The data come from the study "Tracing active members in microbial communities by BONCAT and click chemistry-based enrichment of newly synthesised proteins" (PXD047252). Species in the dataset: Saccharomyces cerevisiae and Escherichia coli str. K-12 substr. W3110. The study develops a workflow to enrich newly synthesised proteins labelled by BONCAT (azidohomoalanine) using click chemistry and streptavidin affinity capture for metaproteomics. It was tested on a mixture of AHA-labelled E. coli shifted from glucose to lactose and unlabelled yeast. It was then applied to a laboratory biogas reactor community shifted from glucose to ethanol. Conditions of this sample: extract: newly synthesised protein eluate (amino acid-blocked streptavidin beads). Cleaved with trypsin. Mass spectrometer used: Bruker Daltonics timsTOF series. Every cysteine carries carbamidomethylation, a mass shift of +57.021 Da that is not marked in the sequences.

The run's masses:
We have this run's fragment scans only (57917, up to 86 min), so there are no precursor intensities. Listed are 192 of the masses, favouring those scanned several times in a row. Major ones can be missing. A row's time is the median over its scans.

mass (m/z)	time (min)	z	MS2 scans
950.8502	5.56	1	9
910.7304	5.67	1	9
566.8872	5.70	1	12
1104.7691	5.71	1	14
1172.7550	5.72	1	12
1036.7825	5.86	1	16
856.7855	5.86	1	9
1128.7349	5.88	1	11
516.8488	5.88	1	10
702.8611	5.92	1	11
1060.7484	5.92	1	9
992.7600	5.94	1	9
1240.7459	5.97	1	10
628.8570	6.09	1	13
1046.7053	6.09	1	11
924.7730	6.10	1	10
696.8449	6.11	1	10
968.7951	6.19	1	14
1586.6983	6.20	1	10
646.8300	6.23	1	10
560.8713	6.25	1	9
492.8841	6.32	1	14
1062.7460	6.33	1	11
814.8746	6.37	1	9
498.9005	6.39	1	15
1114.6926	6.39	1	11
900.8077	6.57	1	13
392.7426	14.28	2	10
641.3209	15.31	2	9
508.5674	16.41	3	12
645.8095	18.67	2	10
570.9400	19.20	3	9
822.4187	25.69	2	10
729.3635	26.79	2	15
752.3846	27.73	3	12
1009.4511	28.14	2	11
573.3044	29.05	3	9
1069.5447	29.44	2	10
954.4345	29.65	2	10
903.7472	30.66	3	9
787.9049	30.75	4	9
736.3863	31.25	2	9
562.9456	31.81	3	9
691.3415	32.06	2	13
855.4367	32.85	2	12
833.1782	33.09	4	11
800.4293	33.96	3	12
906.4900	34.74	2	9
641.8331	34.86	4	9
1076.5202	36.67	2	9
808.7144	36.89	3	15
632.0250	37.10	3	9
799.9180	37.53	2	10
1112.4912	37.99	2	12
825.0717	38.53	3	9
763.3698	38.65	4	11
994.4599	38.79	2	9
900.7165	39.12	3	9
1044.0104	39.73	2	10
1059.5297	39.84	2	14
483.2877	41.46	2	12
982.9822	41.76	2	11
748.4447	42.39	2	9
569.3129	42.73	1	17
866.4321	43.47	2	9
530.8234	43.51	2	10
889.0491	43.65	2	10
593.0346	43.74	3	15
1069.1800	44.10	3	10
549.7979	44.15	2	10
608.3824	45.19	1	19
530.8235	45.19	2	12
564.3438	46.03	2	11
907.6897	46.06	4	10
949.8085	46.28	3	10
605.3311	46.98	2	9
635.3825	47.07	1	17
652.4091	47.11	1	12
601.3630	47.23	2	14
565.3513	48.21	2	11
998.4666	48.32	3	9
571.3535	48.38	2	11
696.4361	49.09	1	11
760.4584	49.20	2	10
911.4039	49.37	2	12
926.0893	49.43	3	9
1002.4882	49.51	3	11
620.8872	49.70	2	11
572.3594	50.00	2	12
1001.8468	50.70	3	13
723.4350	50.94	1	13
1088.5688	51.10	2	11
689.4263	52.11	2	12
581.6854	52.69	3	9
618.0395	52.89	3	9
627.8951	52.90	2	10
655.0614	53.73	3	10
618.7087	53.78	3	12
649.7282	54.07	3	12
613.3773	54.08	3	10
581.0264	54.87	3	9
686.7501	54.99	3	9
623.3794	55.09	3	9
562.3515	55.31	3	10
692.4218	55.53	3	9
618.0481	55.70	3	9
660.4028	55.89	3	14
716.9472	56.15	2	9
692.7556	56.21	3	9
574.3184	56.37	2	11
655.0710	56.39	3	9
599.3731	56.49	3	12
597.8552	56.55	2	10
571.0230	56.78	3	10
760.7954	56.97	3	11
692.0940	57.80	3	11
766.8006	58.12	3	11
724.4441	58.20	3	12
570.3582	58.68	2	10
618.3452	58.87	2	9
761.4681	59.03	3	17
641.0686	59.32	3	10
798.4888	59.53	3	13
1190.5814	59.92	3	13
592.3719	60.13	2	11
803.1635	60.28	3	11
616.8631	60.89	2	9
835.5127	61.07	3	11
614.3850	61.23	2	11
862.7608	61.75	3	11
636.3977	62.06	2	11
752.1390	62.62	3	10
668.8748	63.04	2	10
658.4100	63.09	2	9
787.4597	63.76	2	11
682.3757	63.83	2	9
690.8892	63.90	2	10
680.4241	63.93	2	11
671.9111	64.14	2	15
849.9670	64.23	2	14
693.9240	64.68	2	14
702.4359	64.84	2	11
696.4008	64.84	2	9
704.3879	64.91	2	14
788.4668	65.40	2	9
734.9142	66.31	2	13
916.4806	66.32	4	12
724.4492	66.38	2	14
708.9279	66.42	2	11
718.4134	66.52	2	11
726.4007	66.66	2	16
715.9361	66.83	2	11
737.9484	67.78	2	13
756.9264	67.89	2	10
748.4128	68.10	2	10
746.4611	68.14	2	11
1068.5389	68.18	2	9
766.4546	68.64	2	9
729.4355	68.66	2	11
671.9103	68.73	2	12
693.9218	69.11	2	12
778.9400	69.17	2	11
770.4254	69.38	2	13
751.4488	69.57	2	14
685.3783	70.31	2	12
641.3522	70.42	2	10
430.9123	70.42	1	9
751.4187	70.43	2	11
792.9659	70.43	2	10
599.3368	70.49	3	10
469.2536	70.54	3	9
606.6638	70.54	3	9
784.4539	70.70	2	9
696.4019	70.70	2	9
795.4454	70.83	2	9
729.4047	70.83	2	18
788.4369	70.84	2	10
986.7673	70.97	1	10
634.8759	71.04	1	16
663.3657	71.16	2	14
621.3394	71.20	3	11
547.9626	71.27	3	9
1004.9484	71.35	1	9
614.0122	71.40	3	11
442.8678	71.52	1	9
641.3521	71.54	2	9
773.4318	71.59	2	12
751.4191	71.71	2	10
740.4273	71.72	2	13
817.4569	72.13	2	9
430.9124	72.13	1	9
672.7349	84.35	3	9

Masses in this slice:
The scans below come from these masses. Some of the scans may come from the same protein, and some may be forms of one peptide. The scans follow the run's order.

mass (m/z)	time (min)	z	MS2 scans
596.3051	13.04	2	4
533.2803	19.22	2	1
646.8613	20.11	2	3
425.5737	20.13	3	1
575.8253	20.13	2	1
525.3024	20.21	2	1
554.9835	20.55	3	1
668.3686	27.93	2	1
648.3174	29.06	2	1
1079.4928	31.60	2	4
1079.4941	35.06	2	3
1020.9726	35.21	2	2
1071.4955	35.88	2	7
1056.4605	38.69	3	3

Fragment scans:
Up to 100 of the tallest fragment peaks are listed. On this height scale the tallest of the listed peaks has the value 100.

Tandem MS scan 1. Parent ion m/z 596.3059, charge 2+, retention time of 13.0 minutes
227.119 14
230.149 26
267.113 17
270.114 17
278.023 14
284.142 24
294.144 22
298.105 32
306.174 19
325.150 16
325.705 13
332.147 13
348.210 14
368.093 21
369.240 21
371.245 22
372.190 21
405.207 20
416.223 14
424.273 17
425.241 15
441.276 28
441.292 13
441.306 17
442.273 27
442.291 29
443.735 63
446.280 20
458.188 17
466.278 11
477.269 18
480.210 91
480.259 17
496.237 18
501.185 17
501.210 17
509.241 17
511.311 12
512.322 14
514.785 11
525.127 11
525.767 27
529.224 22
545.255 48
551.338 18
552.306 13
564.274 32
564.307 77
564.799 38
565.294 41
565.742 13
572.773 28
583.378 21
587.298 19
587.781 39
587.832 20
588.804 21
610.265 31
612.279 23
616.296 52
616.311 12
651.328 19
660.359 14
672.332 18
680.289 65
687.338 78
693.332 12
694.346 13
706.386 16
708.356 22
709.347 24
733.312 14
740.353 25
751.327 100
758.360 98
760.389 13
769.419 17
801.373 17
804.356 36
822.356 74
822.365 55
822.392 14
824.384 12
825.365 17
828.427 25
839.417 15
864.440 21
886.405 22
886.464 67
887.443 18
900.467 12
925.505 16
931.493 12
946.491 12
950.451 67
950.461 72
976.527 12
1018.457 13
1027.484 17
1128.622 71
First choice: AAVKAAAEGEM[Oxidation]K [0.99]
Source protein: Glyceraldehyde-3-phosphate dehydrogenase A (gapA, P0A9B4)
Interpreted peaks:
- y7, 751.327
- y4, 480.210
- parent-CH4SO(2+), 564.307
- y9, 950.461
- y9-CH4SO, 886.464
- y6, 680.289
- y8, 822.365
- y6-CH4SO, 616.296
- y5-CH4SO, 545.255
- y8-H2O, 804.356
- b5, 441.276
- y2-CH4SO, 230.149
- y2, 294.144
- parent-H2O(2+), 587.298
- b11-H2O, 1027.484
- b9, 769.419
- b6, 512.322
- y7-H2O, 733.312

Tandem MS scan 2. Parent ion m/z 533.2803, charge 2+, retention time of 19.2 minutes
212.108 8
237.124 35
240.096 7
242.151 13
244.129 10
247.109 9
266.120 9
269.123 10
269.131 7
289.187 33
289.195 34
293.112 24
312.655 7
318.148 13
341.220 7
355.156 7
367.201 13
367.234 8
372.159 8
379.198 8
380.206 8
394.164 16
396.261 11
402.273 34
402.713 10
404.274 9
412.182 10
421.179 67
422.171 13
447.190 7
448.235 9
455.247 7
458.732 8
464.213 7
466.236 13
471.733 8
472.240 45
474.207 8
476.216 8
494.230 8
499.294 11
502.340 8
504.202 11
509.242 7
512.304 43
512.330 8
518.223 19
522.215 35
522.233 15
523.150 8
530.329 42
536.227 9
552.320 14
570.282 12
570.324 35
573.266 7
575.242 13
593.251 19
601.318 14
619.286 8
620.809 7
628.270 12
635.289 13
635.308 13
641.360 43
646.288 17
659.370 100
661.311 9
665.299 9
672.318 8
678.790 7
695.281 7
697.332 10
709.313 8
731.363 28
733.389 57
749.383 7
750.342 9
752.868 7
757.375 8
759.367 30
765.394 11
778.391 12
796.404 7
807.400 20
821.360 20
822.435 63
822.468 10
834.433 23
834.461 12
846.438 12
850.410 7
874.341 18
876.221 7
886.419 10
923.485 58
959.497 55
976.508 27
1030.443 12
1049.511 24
First choice: AATYEQIKAA [0.99]
Source protein: Glyceraldehyde-3-phosphate dehydrogenase A (gapA, P0A9B4)
Interpreted peaks:
- y6, 659.370
- y7, 822.435
- y8, 923.485
- y6-H2O, 641.360
- y5, 530.329
- y4, 402.273
- y3, 289.187
- b7-H2O, 759.367
- b9, 976.508
- b5-H2O, 518.223
- b6-H2O, 646.288
- internal TYE, 394.164
- y7-H2O(2+), 402.713
- b3, 244.129

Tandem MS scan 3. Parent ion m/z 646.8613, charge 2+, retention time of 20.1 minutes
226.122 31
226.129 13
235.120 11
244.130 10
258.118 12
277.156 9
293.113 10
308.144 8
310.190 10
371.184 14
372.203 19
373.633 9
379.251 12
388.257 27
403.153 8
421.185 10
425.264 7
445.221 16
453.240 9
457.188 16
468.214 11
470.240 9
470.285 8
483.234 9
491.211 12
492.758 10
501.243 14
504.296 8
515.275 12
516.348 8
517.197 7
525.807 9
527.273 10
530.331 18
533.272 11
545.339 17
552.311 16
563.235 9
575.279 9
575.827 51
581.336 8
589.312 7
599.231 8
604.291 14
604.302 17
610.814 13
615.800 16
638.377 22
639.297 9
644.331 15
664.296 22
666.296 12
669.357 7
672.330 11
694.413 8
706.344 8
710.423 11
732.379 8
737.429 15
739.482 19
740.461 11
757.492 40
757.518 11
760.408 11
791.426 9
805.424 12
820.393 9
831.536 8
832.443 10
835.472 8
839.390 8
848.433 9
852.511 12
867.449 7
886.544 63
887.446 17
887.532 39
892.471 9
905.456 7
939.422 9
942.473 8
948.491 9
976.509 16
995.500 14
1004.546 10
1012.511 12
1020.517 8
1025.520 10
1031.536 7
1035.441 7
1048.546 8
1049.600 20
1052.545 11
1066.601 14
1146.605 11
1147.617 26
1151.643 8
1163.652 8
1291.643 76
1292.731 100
Relative to scan 2, this peptide measures about 227.16 Da heavier. The peaks in common include scan 2's b3 and b9. Moved by the same mass: scan 2's y3 to 516.348 (y5 here), y5 to 757.492 (y7 here), y6 to 886.544 (y8 here), y7 to 1049.600 (y9 here).
First choice: AATYEQIKAAVK [0.99]
Source protein: Glyceraldehyde-3-phosphate dehydrogenase A (gapA, P0A9B4)
Interpreted peaks:
- y8, 886.544
- y10(2+), 575.827
- y7, 757.492
- b3-H2O, 226.122
- y4, 388.257
- b6, 664.296
- y9, 1049.600
- b8-H2O, 887.446
- b9, 976.509
- y7(2+), 379.251
- b10-H2O(2+), 515.275
- b11, 1146.605
- y7-NH3, 740.461
- b3, 244.130
- b8(2+), 453.240
- y5, 516.348

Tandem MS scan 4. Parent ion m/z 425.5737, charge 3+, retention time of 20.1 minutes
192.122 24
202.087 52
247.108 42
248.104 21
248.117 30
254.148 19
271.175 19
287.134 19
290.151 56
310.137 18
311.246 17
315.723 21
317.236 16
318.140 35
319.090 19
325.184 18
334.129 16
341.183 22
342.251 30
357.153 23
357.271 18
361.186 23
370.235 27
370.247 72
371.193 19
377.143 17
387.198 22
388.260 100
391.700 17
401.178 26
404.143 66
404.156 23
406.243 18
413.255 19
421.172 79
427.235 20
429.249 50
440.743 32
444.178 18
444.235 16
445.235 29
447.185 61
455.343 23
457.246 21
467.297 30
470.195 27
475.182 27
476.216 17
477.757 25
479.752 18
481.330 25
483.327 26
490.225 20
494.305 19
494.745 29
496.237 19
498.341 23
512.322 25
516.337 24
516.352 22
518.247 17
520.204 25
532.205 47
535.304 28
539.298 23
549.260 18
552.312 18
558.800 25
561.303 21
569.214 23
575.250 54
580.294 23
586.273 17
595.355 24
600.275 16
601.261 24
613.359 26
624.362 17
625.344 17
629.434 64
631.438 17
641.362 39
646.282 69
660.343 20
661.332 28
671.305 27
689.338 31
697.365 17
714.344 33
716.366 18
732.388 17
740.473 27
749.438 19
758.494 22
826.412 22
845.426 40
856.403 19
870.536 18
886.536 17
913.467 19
First choice: AAT[Dehydrated]YEQIKAAVK [0.35]
Source protein: Glyceraldehyde-3-phosphate dehydrogenase A (gapA, P0A9B4), if the peptide is right
Interpreted peaks:
- y4, 388.260
- y4-H2O, 370.247
- b6, 646.282
- y6, 629.434
- y7-NH3, 740.473
- y5, 516.352
- b9(2+), 479.752
- y8, 886.536
- b8(2+), 444.235

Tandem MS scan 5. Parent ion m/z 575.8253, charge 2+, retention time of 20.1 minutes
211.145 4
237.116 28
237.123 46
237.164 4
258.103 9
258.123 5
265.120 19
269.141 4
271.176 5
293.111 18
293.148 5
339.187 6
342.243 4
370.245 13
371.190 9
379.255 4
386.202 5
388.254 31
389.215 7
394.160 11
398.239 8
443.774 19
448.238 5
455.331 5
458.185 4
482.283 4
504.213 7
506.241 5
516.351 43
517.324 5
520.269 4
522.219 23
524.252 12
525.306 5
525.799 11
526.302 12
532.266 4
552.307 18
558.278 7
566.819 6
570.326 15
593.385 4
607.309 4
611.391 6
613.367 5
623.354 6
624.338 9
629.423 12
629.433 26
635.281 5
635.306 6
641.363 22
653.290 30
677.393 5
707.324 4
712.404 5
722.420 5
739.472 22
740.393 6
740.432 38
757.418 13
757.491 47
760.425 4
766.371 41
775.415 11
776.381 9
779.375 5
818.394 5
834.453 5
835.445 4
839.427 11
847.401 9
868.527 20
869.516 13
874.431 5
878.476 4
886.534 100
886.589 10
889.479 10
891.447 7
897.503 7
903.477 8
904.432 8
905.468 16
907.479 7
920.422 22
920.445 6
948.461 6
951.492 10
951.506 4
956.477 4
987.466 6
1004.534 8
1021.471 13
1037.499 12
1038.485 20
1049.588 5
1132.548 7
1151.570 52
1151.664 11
Against scan 3, this peptide measures about 142.07 Da lighter. The peaks in common include that scan's y4, y5, y7, y7(2+), y8 and y9. Moved by the same mass: scan 3's b6 to 522.219 (b4 here), b11 to 1004.534 (b9 here).
First choice: TYEQIKAAVK [0.99]
Source protein: Glyceraldehyde-3-phosphate dehydrogenase A (gapA, P0A9B4)
Interpreted peaks:
- y8, 886.534
- y7, 757.491
- a2, 237.123
- y5, 516.351
- y4, 388.254
- y6, 629.433
- b4, 522.219
- y8-H2O, 868.527
- y8(2+), 443.774
- b2, 265.120
- b8, 905.468
- y8-NH3, 869.516
- y4-H2O, 370.245
- b3, 394.160
- internal EQI, 371.190
- b9, 1004.534
- b4-H2O, 504.213
- b5, 635.306
- parent-H2O(2+), 566.819
- y9(2+), 525.306
- y9, 1049.588
- internal KAA, 271.176
- y7(2+), 379.255
- a5, 607.309

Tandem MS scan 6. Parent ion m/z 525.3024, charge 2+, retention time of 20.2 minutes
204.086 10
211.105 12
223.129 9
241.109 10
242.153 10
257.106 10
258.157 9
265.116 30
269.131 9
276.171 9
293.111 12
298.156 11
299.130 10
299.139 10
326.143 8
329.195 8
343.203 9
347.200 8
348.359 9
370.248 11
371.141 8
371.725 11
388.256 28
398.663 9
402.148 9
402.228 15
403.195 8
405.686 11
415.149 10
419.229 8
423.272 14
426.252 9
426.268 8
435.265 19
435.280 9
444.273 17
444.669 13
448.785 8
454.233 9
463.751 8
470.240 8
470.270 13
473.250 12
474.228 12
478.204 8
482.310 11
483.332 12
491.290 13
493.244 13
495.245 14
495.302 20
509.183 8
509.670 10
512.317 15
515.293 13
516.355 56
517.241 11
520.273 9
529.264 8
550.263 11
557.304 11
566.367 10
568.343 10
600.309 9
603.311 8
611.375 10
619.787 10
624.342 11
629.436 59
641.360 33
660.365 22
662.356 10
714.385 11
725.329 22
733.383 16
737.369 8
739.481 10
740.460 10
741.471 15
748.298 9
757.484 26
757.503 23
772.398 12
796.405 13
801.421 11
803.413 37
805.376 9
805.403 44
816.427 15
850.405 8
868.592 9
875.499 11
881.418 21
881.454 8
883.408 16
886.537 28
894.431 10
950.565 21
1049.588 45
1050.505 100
Against scan 5, the neutral mass is about 101.05 Da lighter. Recurring here: scan 5's y4, y5, y6, y7 and y8. Shifted by that mass: that scan's b3 to 293.111 (b2 here).
First choice: YEQIKAAVK [0.99]
Source protein: Glyceraldehyde-3-phosphate dehydrogenase A (gapA, P0A9B4)
Interpreted peaks:
- y6, 629.436
- y5, 516.355
- a2, 265.116
- y4, 388.256
- y8, 886.537
- y7, 757.484
- y8-NH3(2+), 435.265
- b6, 733.383
- b2, 293.111
- y4-H2O, 370.248
- b5, 662.356
- y7-NH3, 740.460

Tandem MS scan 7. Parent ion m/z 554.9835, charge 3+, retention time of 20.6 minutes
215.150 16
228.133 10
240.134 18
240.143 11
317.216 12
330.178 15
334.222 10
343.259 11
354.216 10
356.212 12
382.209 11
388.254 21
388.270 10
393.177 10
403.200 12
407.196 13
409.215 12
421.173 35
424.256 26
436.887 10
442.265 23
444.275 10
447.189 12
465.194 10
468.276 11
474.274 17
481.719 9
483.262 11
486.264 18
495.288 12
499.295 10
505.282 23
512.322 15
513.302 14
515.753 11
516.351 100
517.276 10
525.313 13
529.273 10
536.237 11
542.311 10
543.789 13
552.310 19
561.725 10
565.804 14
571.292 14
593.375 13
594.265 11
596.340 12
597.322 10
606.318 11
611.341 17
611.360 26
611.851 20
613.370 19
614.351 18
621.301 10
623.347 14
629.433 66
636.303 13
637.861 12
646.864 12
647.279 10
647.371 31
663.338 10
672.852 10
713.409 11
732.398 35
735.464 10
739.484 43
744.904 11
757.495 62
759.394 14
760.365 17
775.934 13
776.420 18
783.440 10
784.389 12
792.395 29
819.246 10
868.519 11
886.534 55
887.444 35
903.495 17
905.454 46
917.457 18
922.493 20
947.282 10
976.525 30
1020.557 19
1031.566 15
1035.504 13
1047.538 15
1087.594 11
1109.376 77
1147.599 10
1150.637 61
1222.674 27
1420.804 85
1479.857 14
Relative to scan 3, the neutral mass is about 370.22 Da heavier. The peaks in common include that scan's y4, y5, y7 and y8. Shifted by that mass: scan 3's b3 to 614.351 (b6 here).
First choice: LEKAATYEQIKAAVK [0.99]
Source protein: Glyceraldehyde-3-phosphate dehydrogenase A (gapA, P0A9B4)
Interpreted peaks:
- y5, 516.351
- y13, 1420.804
- y6, 629.433
- y7, 757.495
- y10, 1150.637
- y8, 886.534
- internal YEQ, 421.173
- b4-H2O, 424.256
- b4, 442.265
- y4, 388.254
- b6, 614.351
- y11(2+), 611.341
- y13(3+), 474.274
- b5, 513.302
- b7-H2O, 759.394
- b6-H2O, 596.340
- y3, 317.216
- b5-H2O, 495.288
- y12-H2O(2+), 637.861
- y12(2+), 646.864
- y8-H2O, 868.519
- b6-NH3, 597.322
- b10, 1147.599
- internal ATYE, 465.194

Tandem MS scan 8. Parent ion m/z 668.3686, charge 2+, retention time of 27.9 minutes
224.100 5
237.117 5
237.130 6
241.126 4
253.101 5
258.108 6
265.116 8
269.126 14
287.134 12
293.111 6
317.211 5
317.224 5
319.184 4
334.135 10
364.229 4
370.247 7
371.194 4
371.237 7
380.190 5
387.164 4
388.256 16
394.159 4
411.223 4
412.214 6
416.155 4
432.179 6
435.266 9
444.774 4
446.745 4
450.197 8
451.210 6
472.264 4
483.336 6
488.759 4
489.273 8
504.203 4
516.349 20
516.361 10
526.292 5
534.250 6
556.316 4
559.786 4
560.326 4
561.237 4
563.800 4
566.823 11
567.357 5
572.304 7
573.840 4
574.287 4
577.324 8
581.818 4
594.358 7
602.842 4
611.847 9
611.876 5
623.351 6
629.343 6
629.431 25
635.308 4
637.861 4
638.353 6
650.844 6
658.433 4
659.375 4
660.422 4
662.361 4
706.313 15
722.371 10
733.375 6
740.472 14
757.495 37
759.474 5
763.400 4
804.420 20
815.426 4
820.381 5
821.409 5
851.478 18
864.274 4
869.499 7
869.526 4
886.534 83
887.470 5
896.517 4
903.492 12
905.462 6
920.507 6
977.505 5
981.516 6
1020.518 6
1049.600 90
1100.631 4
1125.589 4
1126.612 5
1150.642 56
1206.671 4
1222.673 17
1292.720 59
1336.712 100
Against scan 3, this peptide measures about 43.01 Da heavier. Recurring here: scan 3's y4, y5, y7, y8 and y9.
First choice: [Carbamyl]-AATYEQIKAAVK [0.65]
Source protein: Glyceraldehyde-3-phosphate dehydrogenase A (gapA, P0A9B4), if the peptide is right
Interpreted peaks:
- y9, 1049.600
- y8, 886.534
- y10, 1150.642
- y7, 757.495
- y6, 629.431
- y5, 516.349
- y4, 388.256
- y7-NH3, 740.472
- b3-H2O, 269.126
- b3, 287.134
- y10-H2O(2+), 566.823
- b4, 450.197
- y4-H2O, 370.247
- y8-NH3, 869.499
- b7, 820.381
- internal TYE, 394.159
- internal EQI, 371.194

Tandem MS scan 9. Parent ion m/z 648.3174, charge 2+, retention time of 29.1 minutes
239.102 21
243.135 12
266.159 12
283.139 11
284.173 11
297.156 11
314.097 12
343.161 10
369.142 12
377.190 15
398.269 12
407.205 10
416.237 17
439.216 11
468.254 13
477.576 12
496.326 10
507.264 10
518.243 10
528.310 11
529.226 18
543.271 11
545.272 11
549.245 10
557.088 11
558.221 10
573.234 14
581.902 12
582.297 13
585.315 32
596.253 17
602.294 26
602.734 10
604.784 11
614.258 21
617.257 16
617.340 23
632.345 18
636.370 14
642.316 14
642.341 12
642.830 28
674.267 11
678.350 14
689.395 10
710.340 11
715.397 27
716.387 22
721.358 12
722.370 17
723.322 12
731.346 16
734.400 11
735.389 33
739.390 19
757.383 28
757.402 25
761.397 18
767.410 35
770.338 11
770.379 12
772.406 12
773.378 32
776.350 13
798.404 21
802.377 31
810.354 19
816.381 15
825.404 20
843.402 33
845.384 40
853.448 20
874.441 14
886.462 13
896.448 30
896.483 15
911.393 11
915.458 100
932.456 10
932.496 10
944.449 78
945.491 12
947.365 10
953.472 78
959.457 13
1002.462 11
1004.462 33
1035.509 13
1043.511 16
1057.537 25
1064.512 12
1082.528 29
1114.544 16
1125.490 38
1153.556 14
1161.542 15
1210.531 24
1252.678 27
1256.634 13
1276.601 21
First choice: AAAEGEMKGVLGY [0.99]
Source protein: Glyceraldehyde-3-phosphate dehydrogenase A (gapA, P0A9B4)
Interpreted peaks:
- b10, 944.449
- y9, 953.472
- b9, 845.384
- y7, 767.410
- y8, 896.448
- y10, 1082.528
- b11, 1057.537
- y2, 239.102
- b6, 529.226
- b12, 1114.544
- y6, 636.370
- y11, 1153.556
- y10-H2O, 1064.512
- b8-H2O, 770.338
- b4, 343.161

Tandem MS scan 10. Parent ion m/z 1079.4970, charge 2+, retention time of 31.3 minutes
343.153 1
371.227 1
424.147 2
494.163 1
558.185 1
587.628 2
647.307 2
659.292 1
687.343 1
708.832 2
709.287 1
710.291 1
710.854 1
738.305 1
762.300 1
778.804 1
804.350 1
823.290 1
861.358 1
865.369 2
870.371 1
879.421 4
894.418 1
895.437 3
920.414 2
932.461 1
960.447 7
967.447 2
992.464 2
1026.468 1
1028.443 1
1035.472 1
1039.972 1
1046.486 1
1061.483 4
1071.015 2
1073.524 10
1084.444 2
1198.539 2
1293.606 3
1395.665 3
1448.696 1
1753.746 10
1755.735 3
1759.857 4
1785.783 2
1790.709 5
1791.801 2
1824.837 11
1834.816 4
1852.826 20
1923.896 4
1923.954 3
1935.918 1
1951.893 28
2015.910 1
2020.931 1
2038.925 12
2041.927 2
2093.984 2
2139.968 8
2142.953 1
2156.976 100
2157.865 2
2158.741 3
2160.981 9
First choice: AAAEGEM[Oxidation]KGVLGYTEDDVVST [0.99]
Source protein: Glyceraldehyde-3-phosphate dehydrogenase A (gapA, P0A9B4)
Interpreted peaks:
- b19, 1951.893
- b18, 1852.826
- b20, 2038.925
- b17, 1753.746
- b11, 1073.524
- b10, 960.447
- b18-H2O, 1834.816
- a19, 1923.896
- b13, 1293.606
- y8, 865.369
- y11, 1198.539
- b19-H2O(2+), 967.447
- b13(2+), 647.307
- b20-H2O, 2020.931
- b8, 804.350
- y20-NH3(2+), 1035.472
- y9, 1028.443
- y19, 2015.910

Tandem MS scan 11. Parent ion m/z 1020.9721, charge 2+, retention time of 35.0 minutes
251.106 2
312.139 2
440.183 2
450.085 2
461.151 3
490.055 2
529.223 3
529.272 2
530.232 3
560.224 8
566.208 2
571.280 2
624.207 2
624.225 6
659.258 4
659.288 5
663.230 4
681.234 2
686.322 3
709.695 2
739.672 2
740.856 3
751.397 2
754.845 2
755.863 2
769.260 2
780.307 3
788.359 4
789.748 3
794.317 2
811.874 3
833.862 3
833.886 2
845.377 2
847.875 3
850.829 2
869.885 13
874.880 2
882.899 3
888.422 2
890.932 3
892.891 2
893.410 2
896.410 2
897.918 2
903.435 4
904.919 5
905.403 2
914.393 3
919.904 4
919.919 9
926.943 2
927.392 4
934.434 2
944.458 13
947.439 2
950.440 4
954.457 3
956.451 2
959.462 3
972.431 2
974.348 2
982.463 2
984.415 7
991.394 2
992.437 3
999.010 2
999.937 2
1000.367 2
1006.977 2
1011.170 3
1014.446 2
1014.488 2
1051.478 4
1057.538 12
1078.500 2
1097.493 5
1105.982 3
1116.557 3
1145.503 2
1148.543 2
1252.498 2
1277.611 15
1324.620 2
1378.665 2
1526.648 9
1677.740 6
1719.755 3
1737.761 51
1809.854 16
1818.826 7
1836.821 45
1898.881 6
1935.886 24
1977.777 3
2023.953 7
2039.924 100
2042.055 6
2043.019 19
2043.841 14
Against scan 9, the neutral mass is about 745.31 Da heavier. The peaks in common include scan 9's b6, b9, b10 and b11. Shifted by that mass: scan 9's y2 to 984.415 (y9 here), y11 to 1898.881 (y18 here).
First choice: AAAEGEMKGVLGYTEDDVVS [0.99]
Source protein: Glyceraldehyde-3-phosphate dehydrogenase A (gapA, P0A9B4)
Interpreted peaks:
- b17, 1737.761
- b18, 1836.821
- b19, 1935.886
- y17-H2O, 1809.854
- b13, 1277.611
- b10, 944.458
- b11, 1057.538
- b18-H2O, 1818.826
- y9, 984.415
- y18, 1898.881
- y10, 1097.493
- b8, 788.359
- y8, 927.392
- b17-H2O, 1719.755
- b16(2+), 811.874
- b19-H2O(2+), 959.462
- internal TEDD, 461.151
- b6, 529.223
- b14, 1378.665
- b9, 845.377
- y17-H2O(2+), 905.403
- b11(2+), 529.272

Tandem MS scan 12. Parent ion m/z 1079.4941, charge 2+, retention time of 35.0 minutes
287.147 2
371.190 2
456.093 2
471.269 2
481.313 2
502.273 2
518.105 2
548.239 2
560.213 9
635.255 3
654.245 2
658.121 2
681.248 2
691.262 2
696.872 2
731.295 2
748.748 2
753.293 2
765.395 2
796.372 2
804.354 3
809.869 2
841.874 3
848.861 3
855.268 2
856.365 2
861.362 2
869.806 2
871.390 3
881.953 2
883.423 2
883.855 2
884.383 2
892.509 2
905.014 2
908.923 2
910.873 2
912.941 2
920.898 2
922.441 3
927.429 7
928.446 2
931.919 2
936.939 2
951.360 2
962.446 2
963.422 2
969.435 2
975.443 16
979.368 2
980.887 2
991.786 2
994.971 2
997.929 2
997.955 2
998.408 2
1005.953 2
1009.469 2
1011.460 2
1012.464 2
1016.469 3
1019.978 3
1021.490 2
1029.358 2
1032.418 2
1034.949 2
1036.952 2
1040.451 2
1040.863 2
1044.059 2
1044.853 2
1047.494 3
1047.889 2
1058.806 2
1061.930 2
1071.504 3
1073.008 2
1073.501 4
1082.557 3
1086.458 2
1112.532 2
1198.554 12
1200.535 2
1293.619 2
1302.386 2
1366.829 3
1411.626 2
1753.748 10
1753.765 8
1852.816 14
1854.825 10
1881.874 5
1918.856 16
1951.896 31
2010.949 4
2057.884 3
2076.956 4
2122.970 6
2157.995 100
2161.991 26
First choice: AAAEGEM[Oxidation]KGVLGYTEDDVVST [0.40]
Source protein: Glyceraldehyde-3-phosphate dehydrogenase A (gapA, P0A9B4), if the peptide is right
Interpreted peaks:
- parent, 2157.995
- b19, 1951.896
- b18, 1852.816
- y11, 1198.554
- b17, 1753.765
- parent-CH4SO(2+), 1047.494
- y16-NH3(2+), 871.390
- b8, 804.354
- b20(2+), 1019.978
- b13, 1293.619
- b9, 861.362
- b20-NH3(2+), 1011.460
- b12-H2O, 1112.532

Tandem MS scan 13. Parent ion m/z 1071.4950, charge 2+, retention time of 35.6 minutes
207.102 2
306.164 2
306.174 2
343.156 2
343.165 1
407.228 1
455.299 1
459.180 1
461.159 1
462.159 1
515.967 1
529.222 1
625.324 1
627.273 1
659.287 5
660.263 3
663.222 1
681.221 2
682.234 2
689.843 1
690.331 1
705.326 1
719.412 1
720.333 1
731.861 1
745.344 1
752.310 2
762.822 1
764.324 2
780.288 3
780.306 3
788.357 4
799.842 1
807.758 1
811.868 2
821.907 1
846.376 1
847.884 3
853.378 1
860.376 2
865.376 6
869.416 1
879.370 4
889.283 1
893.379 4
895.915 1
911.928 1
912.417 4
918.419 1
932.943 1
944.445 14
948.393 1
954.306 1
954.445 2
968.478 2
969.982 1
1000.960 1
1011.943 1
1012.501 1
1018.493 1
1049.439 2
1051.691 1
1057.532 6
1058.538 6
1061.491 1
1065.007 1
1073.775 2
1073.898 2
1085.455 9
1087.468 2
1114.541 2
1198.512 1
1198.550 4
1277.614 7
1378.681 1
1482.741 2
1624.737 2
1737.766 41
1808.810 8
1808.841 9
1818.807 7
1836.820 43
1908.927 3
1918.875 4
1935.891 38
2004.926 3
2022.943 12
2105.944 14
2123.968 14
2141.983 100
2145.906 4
Relative to scan 10, the neutral mass is about 16.00 Da lighter. The peaks in common include scan 10's y8 and y11. Moved by the same mass: scan 10's b8 to 788.357, b10 to 944.445, b11 to 1057.532, b13 to 1277.614, b17 to 1737.766.
First choice: AAAEGEMKGVLGYTEDDVVST [0.99]
Source protein: Glyceraldehyde-3-phosphate dehydrogenase A (gapA, P0A9B4)
Interpreted peaks:
- parent, 2141.983
- b18, 1836.820
- b17, 1737.766
- b19, 1935.891
- b10, 944.445
- b20, 2022.943
- a18, 1808.841
- y10, 1085.455
- b13, 1277.614
- b18-H2O, 1818.807
- b11 iso1, 1058.538
- b11, 1057.532
- y8, 865.376
- b19-NH3, 1918.875
- b8, 788.357
- y11, 1198.550
- b7, 660.263
- b20-H2O, 2004.926
- b12, 1114.541
- b17-H2O(2+), 860.376
- y3, 306.164
- y7, 764.324
- y14, 1482.741
- b16(2+), 811.868
- b6, 529.222
- b15-H2O(2+), 745.344
- b14(2+), 689.843
- b14, 1378.681
- b4, 343.165

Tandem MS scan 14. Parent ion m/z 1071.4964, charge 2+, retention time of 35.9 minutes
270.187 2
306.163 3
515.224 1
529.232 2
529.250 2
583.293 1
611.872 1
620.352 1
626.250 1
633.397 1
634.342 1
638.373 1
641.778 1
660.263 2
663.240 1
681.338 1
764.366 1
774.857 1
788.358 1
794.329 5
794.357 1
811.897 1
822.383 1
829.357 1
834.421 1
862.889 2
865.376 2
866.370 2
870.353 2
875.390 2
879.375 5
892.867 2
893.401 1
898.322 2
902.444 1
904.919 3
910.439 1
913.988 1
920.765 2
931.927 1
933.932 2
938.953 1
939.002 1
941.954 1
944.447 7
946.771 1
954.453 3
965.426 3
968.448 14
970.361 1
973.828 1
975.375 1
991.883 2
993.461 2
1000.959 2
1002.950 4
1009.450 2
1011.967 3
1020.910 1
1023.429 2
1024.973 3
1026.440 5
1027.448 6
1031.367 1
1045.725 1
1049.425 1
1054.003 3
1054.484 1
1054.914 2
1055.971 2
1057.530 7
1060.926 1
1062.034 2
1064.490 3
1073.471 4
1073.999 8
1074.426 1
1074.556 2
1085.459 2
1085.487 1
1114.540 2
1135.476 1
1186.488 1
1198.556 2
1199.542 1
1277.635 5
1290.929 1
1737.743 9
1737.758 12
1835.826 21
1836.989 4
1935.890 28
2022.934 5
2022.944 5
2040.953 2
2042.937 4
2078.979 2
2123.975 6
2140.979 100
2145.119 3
Same precursor as scan 13 and at about the same time. Recurring here: scan 13's b11, b17, b19, b20, y3, y8, y10 and y11.
First choice: AAAEGEMKGVLGYTEDDVVST [0.99]
Source protein: Glyceraldehyde-3-phosphate dehydrogenase A (gapA, P0A9B4)
Interpreted peaks:
- b19, 1935.890
- b19(2+), 968.448
- b17, 1737.758
- b11, 1057.530
- b10, 944.447
- b20, 2022.934
- b20-H2O(2+), 1002.950
- b20(2+), 1011.967
- y3, 306.163
- b7, 660.263
- y11, 1198.556
- y10, 1085.459
- y8, 865.376
- b8, 788.358

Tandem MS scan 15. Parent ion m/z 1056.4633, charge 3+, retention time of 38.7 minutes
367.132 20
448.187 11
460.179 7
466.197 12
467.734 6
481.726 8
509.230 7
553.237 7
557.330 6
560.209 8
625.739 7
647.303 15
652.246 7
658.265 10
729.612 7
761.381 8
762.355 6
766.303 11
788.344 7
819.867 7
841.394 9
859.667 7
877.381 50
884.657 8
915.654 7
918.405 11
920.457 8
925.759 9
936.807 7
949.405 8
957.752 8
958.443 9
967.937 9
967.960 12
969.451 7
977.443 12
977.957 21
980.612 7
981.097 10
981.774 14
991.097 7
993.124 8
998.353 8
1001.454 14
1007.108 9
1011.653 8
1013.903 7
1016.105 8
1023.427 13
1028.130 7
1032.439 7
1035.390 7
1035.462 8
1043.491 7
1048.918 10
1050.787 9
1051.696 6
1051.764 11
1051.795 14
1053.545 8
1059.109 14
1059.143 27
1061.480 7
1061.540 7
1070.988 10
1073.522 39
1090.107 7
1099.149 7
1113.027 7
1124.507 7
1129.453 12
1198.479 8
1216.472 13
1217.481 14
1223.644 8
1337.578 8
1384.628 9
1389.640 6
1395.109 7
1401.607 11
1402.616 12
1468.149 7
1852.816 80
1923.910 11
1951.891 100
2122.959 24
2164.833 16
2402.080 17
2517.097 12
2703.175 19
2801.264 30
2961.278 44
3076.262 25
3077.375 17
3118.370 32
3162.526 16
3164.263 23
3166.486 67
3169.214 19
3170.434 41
Compared with scan 10, this peptide measures about 1009.39 Da heavier. Shared peaks include scan 10's b11, b13(2+), b18 and b19.
First choice: AAAEGEM[Oxidation]KGVLGYTEDDVVSTDFNGEVCTS [0.90]
Source protein: Glyceraldehyde-3-phosphate dehydrogenase A (gapA, P0A9B4)
Interpreted peaks:
- b19, 1951.891
- b18, 1852.816
- b17(2+), 877.381
- b28, 2961.278
- b11, 1073.522
- b27, 2801.264
- b21-NH3, 2122.959
- y3, 367.132
- b23, 2402.080
- b13(2+), 647.303
- y11 iso1, 1217.481
- y11, 1216.472
- y4, 466.197
- y10, 1129.453
- b18-NH3(2+), 918.405
- y7, 766.303
- y4-H2O, 448.187
- parent-NH3(3+), 1050.787
- b19-NH3(2+), 967.937
- y11-H2O, 1198.479
- b16(2+), 819.867
- b21-H2O(2+), 1061.480
- b15(2+), 762.355

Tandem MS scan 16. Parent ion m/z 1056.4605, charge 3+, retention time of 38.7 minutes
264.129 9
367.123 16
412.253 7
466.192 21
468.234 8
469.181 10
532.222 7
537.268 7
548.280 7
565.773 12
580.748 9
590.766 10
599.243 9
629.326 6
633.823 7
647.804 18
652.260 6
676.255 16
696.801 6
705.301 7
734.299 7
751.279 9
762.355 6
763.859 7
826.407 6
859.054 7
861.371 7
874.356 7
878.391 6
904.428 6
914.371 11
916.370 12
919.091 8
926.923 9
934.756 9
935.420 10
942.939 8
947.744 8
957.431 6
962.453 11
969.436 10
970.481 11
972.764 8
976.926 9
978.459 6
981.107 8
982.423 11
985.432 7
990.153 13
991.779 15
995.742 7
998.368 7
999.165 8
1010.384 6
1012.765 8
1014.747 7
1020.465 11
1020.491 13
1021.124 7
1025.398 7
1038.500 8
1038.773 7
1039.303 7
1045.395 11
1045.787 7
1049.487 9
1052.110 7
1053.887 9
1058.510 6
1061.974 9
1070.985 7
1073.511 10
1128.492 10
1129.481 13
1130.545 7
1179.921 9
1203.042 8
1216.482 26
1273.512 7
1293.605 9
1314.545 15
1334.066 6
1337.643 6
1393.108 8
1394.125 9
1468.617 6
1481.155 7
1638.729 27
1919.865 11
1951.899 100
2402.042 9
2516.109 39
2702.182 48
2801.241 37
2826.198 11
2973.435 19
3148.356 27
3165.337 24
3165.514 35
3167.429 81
Same precursor as scan 15 and at about the same time. Shared peaks include that scan's b11, b15(2+), b19, b23, b27, y3, y4 and y11.
First choice: AAAEGEM[Oxidation]KGVLGYTEDDVVSTDFNGEVCTS [0.90]
Source protein: Glyceraldehyde-3-phosphate dehydrogenase A (gapA, P0A9B4)
Interpreted peaks:
- b19, 1951.899
- b26, 2702.182
- b24, 2516.109
- b27, 2801.241
- b16, 1638.729
- y11, 1216.482
- y4, 466.192
- b7, 676.255
- y3, 367.123
- b12(2+), 565.773
- b11, 1073.511
- b23, 2402.042
- b18(2+), 926.923
- b21-NH3(2+), 1061.974
- b13, 1293.605
- b28(2+), 1481.155
- b11(2+), 537.268
- b9, 861.371
- b12, 1130.545
- y6, 652.260
- b15(2+), 762.355
- y9-H2O, 1010.384
- y27-H2O(2+), 1468.617

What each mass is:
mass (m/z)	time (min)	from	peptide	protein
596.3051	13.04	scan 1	AAVKAAAEGEM[Oxidation]K	gapA
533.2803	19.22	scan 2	AATYEQIKAA	gapA
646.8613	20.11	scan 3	AATYEQIKAAVK	gapA
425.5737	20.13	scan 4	AAT[Dehydrated]YEQIKAAVK (only a guess)	gapA, if the peptide is right
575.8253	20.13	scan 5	TYEQIKAAVK	gapA
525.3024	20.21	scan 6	YEQIKAAVK	gapA
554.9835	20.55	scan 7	LEKAATYEQIKAAVK	gapA
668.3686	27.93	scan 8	[Carbamyl]-AATYEQIKAAVK (uncertain)	gapA, if the peptide is right
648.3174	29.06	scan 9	AAAEGEMKGVLGY	gapA
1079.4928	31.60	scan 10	AAAEGEM[Oxidation]KGVLGYTEDDVVST	gapA
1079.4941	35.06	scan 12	AAAEGEM[Oxidation]KGVLGYTEDDVVST (only a guess)	gapA, if the peptide is right
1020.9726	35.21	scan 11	AAAEGEMKGVLGYTEDDVVS	gapA
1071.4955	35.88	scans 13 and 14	AAAEGEMKGVLGYTEDDVVST	gapA
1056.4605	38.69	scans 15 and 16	AAAEGEM[Oxidation]KGVLGYTEDDVVSTDFNGEVCTS	gapA

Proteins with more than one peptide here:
- Scans 1, 2, 3, 5, 6, 7, 9, 10, 11, 13, 14, 15 and 16: 10 peptides of Glyceraldehyde-3-phosphate dehydrogenase A (gapA, P0A9B4). These scans cover residues 247-291 of its 331 residues. Scans 4, 8 and 12 may belong here too.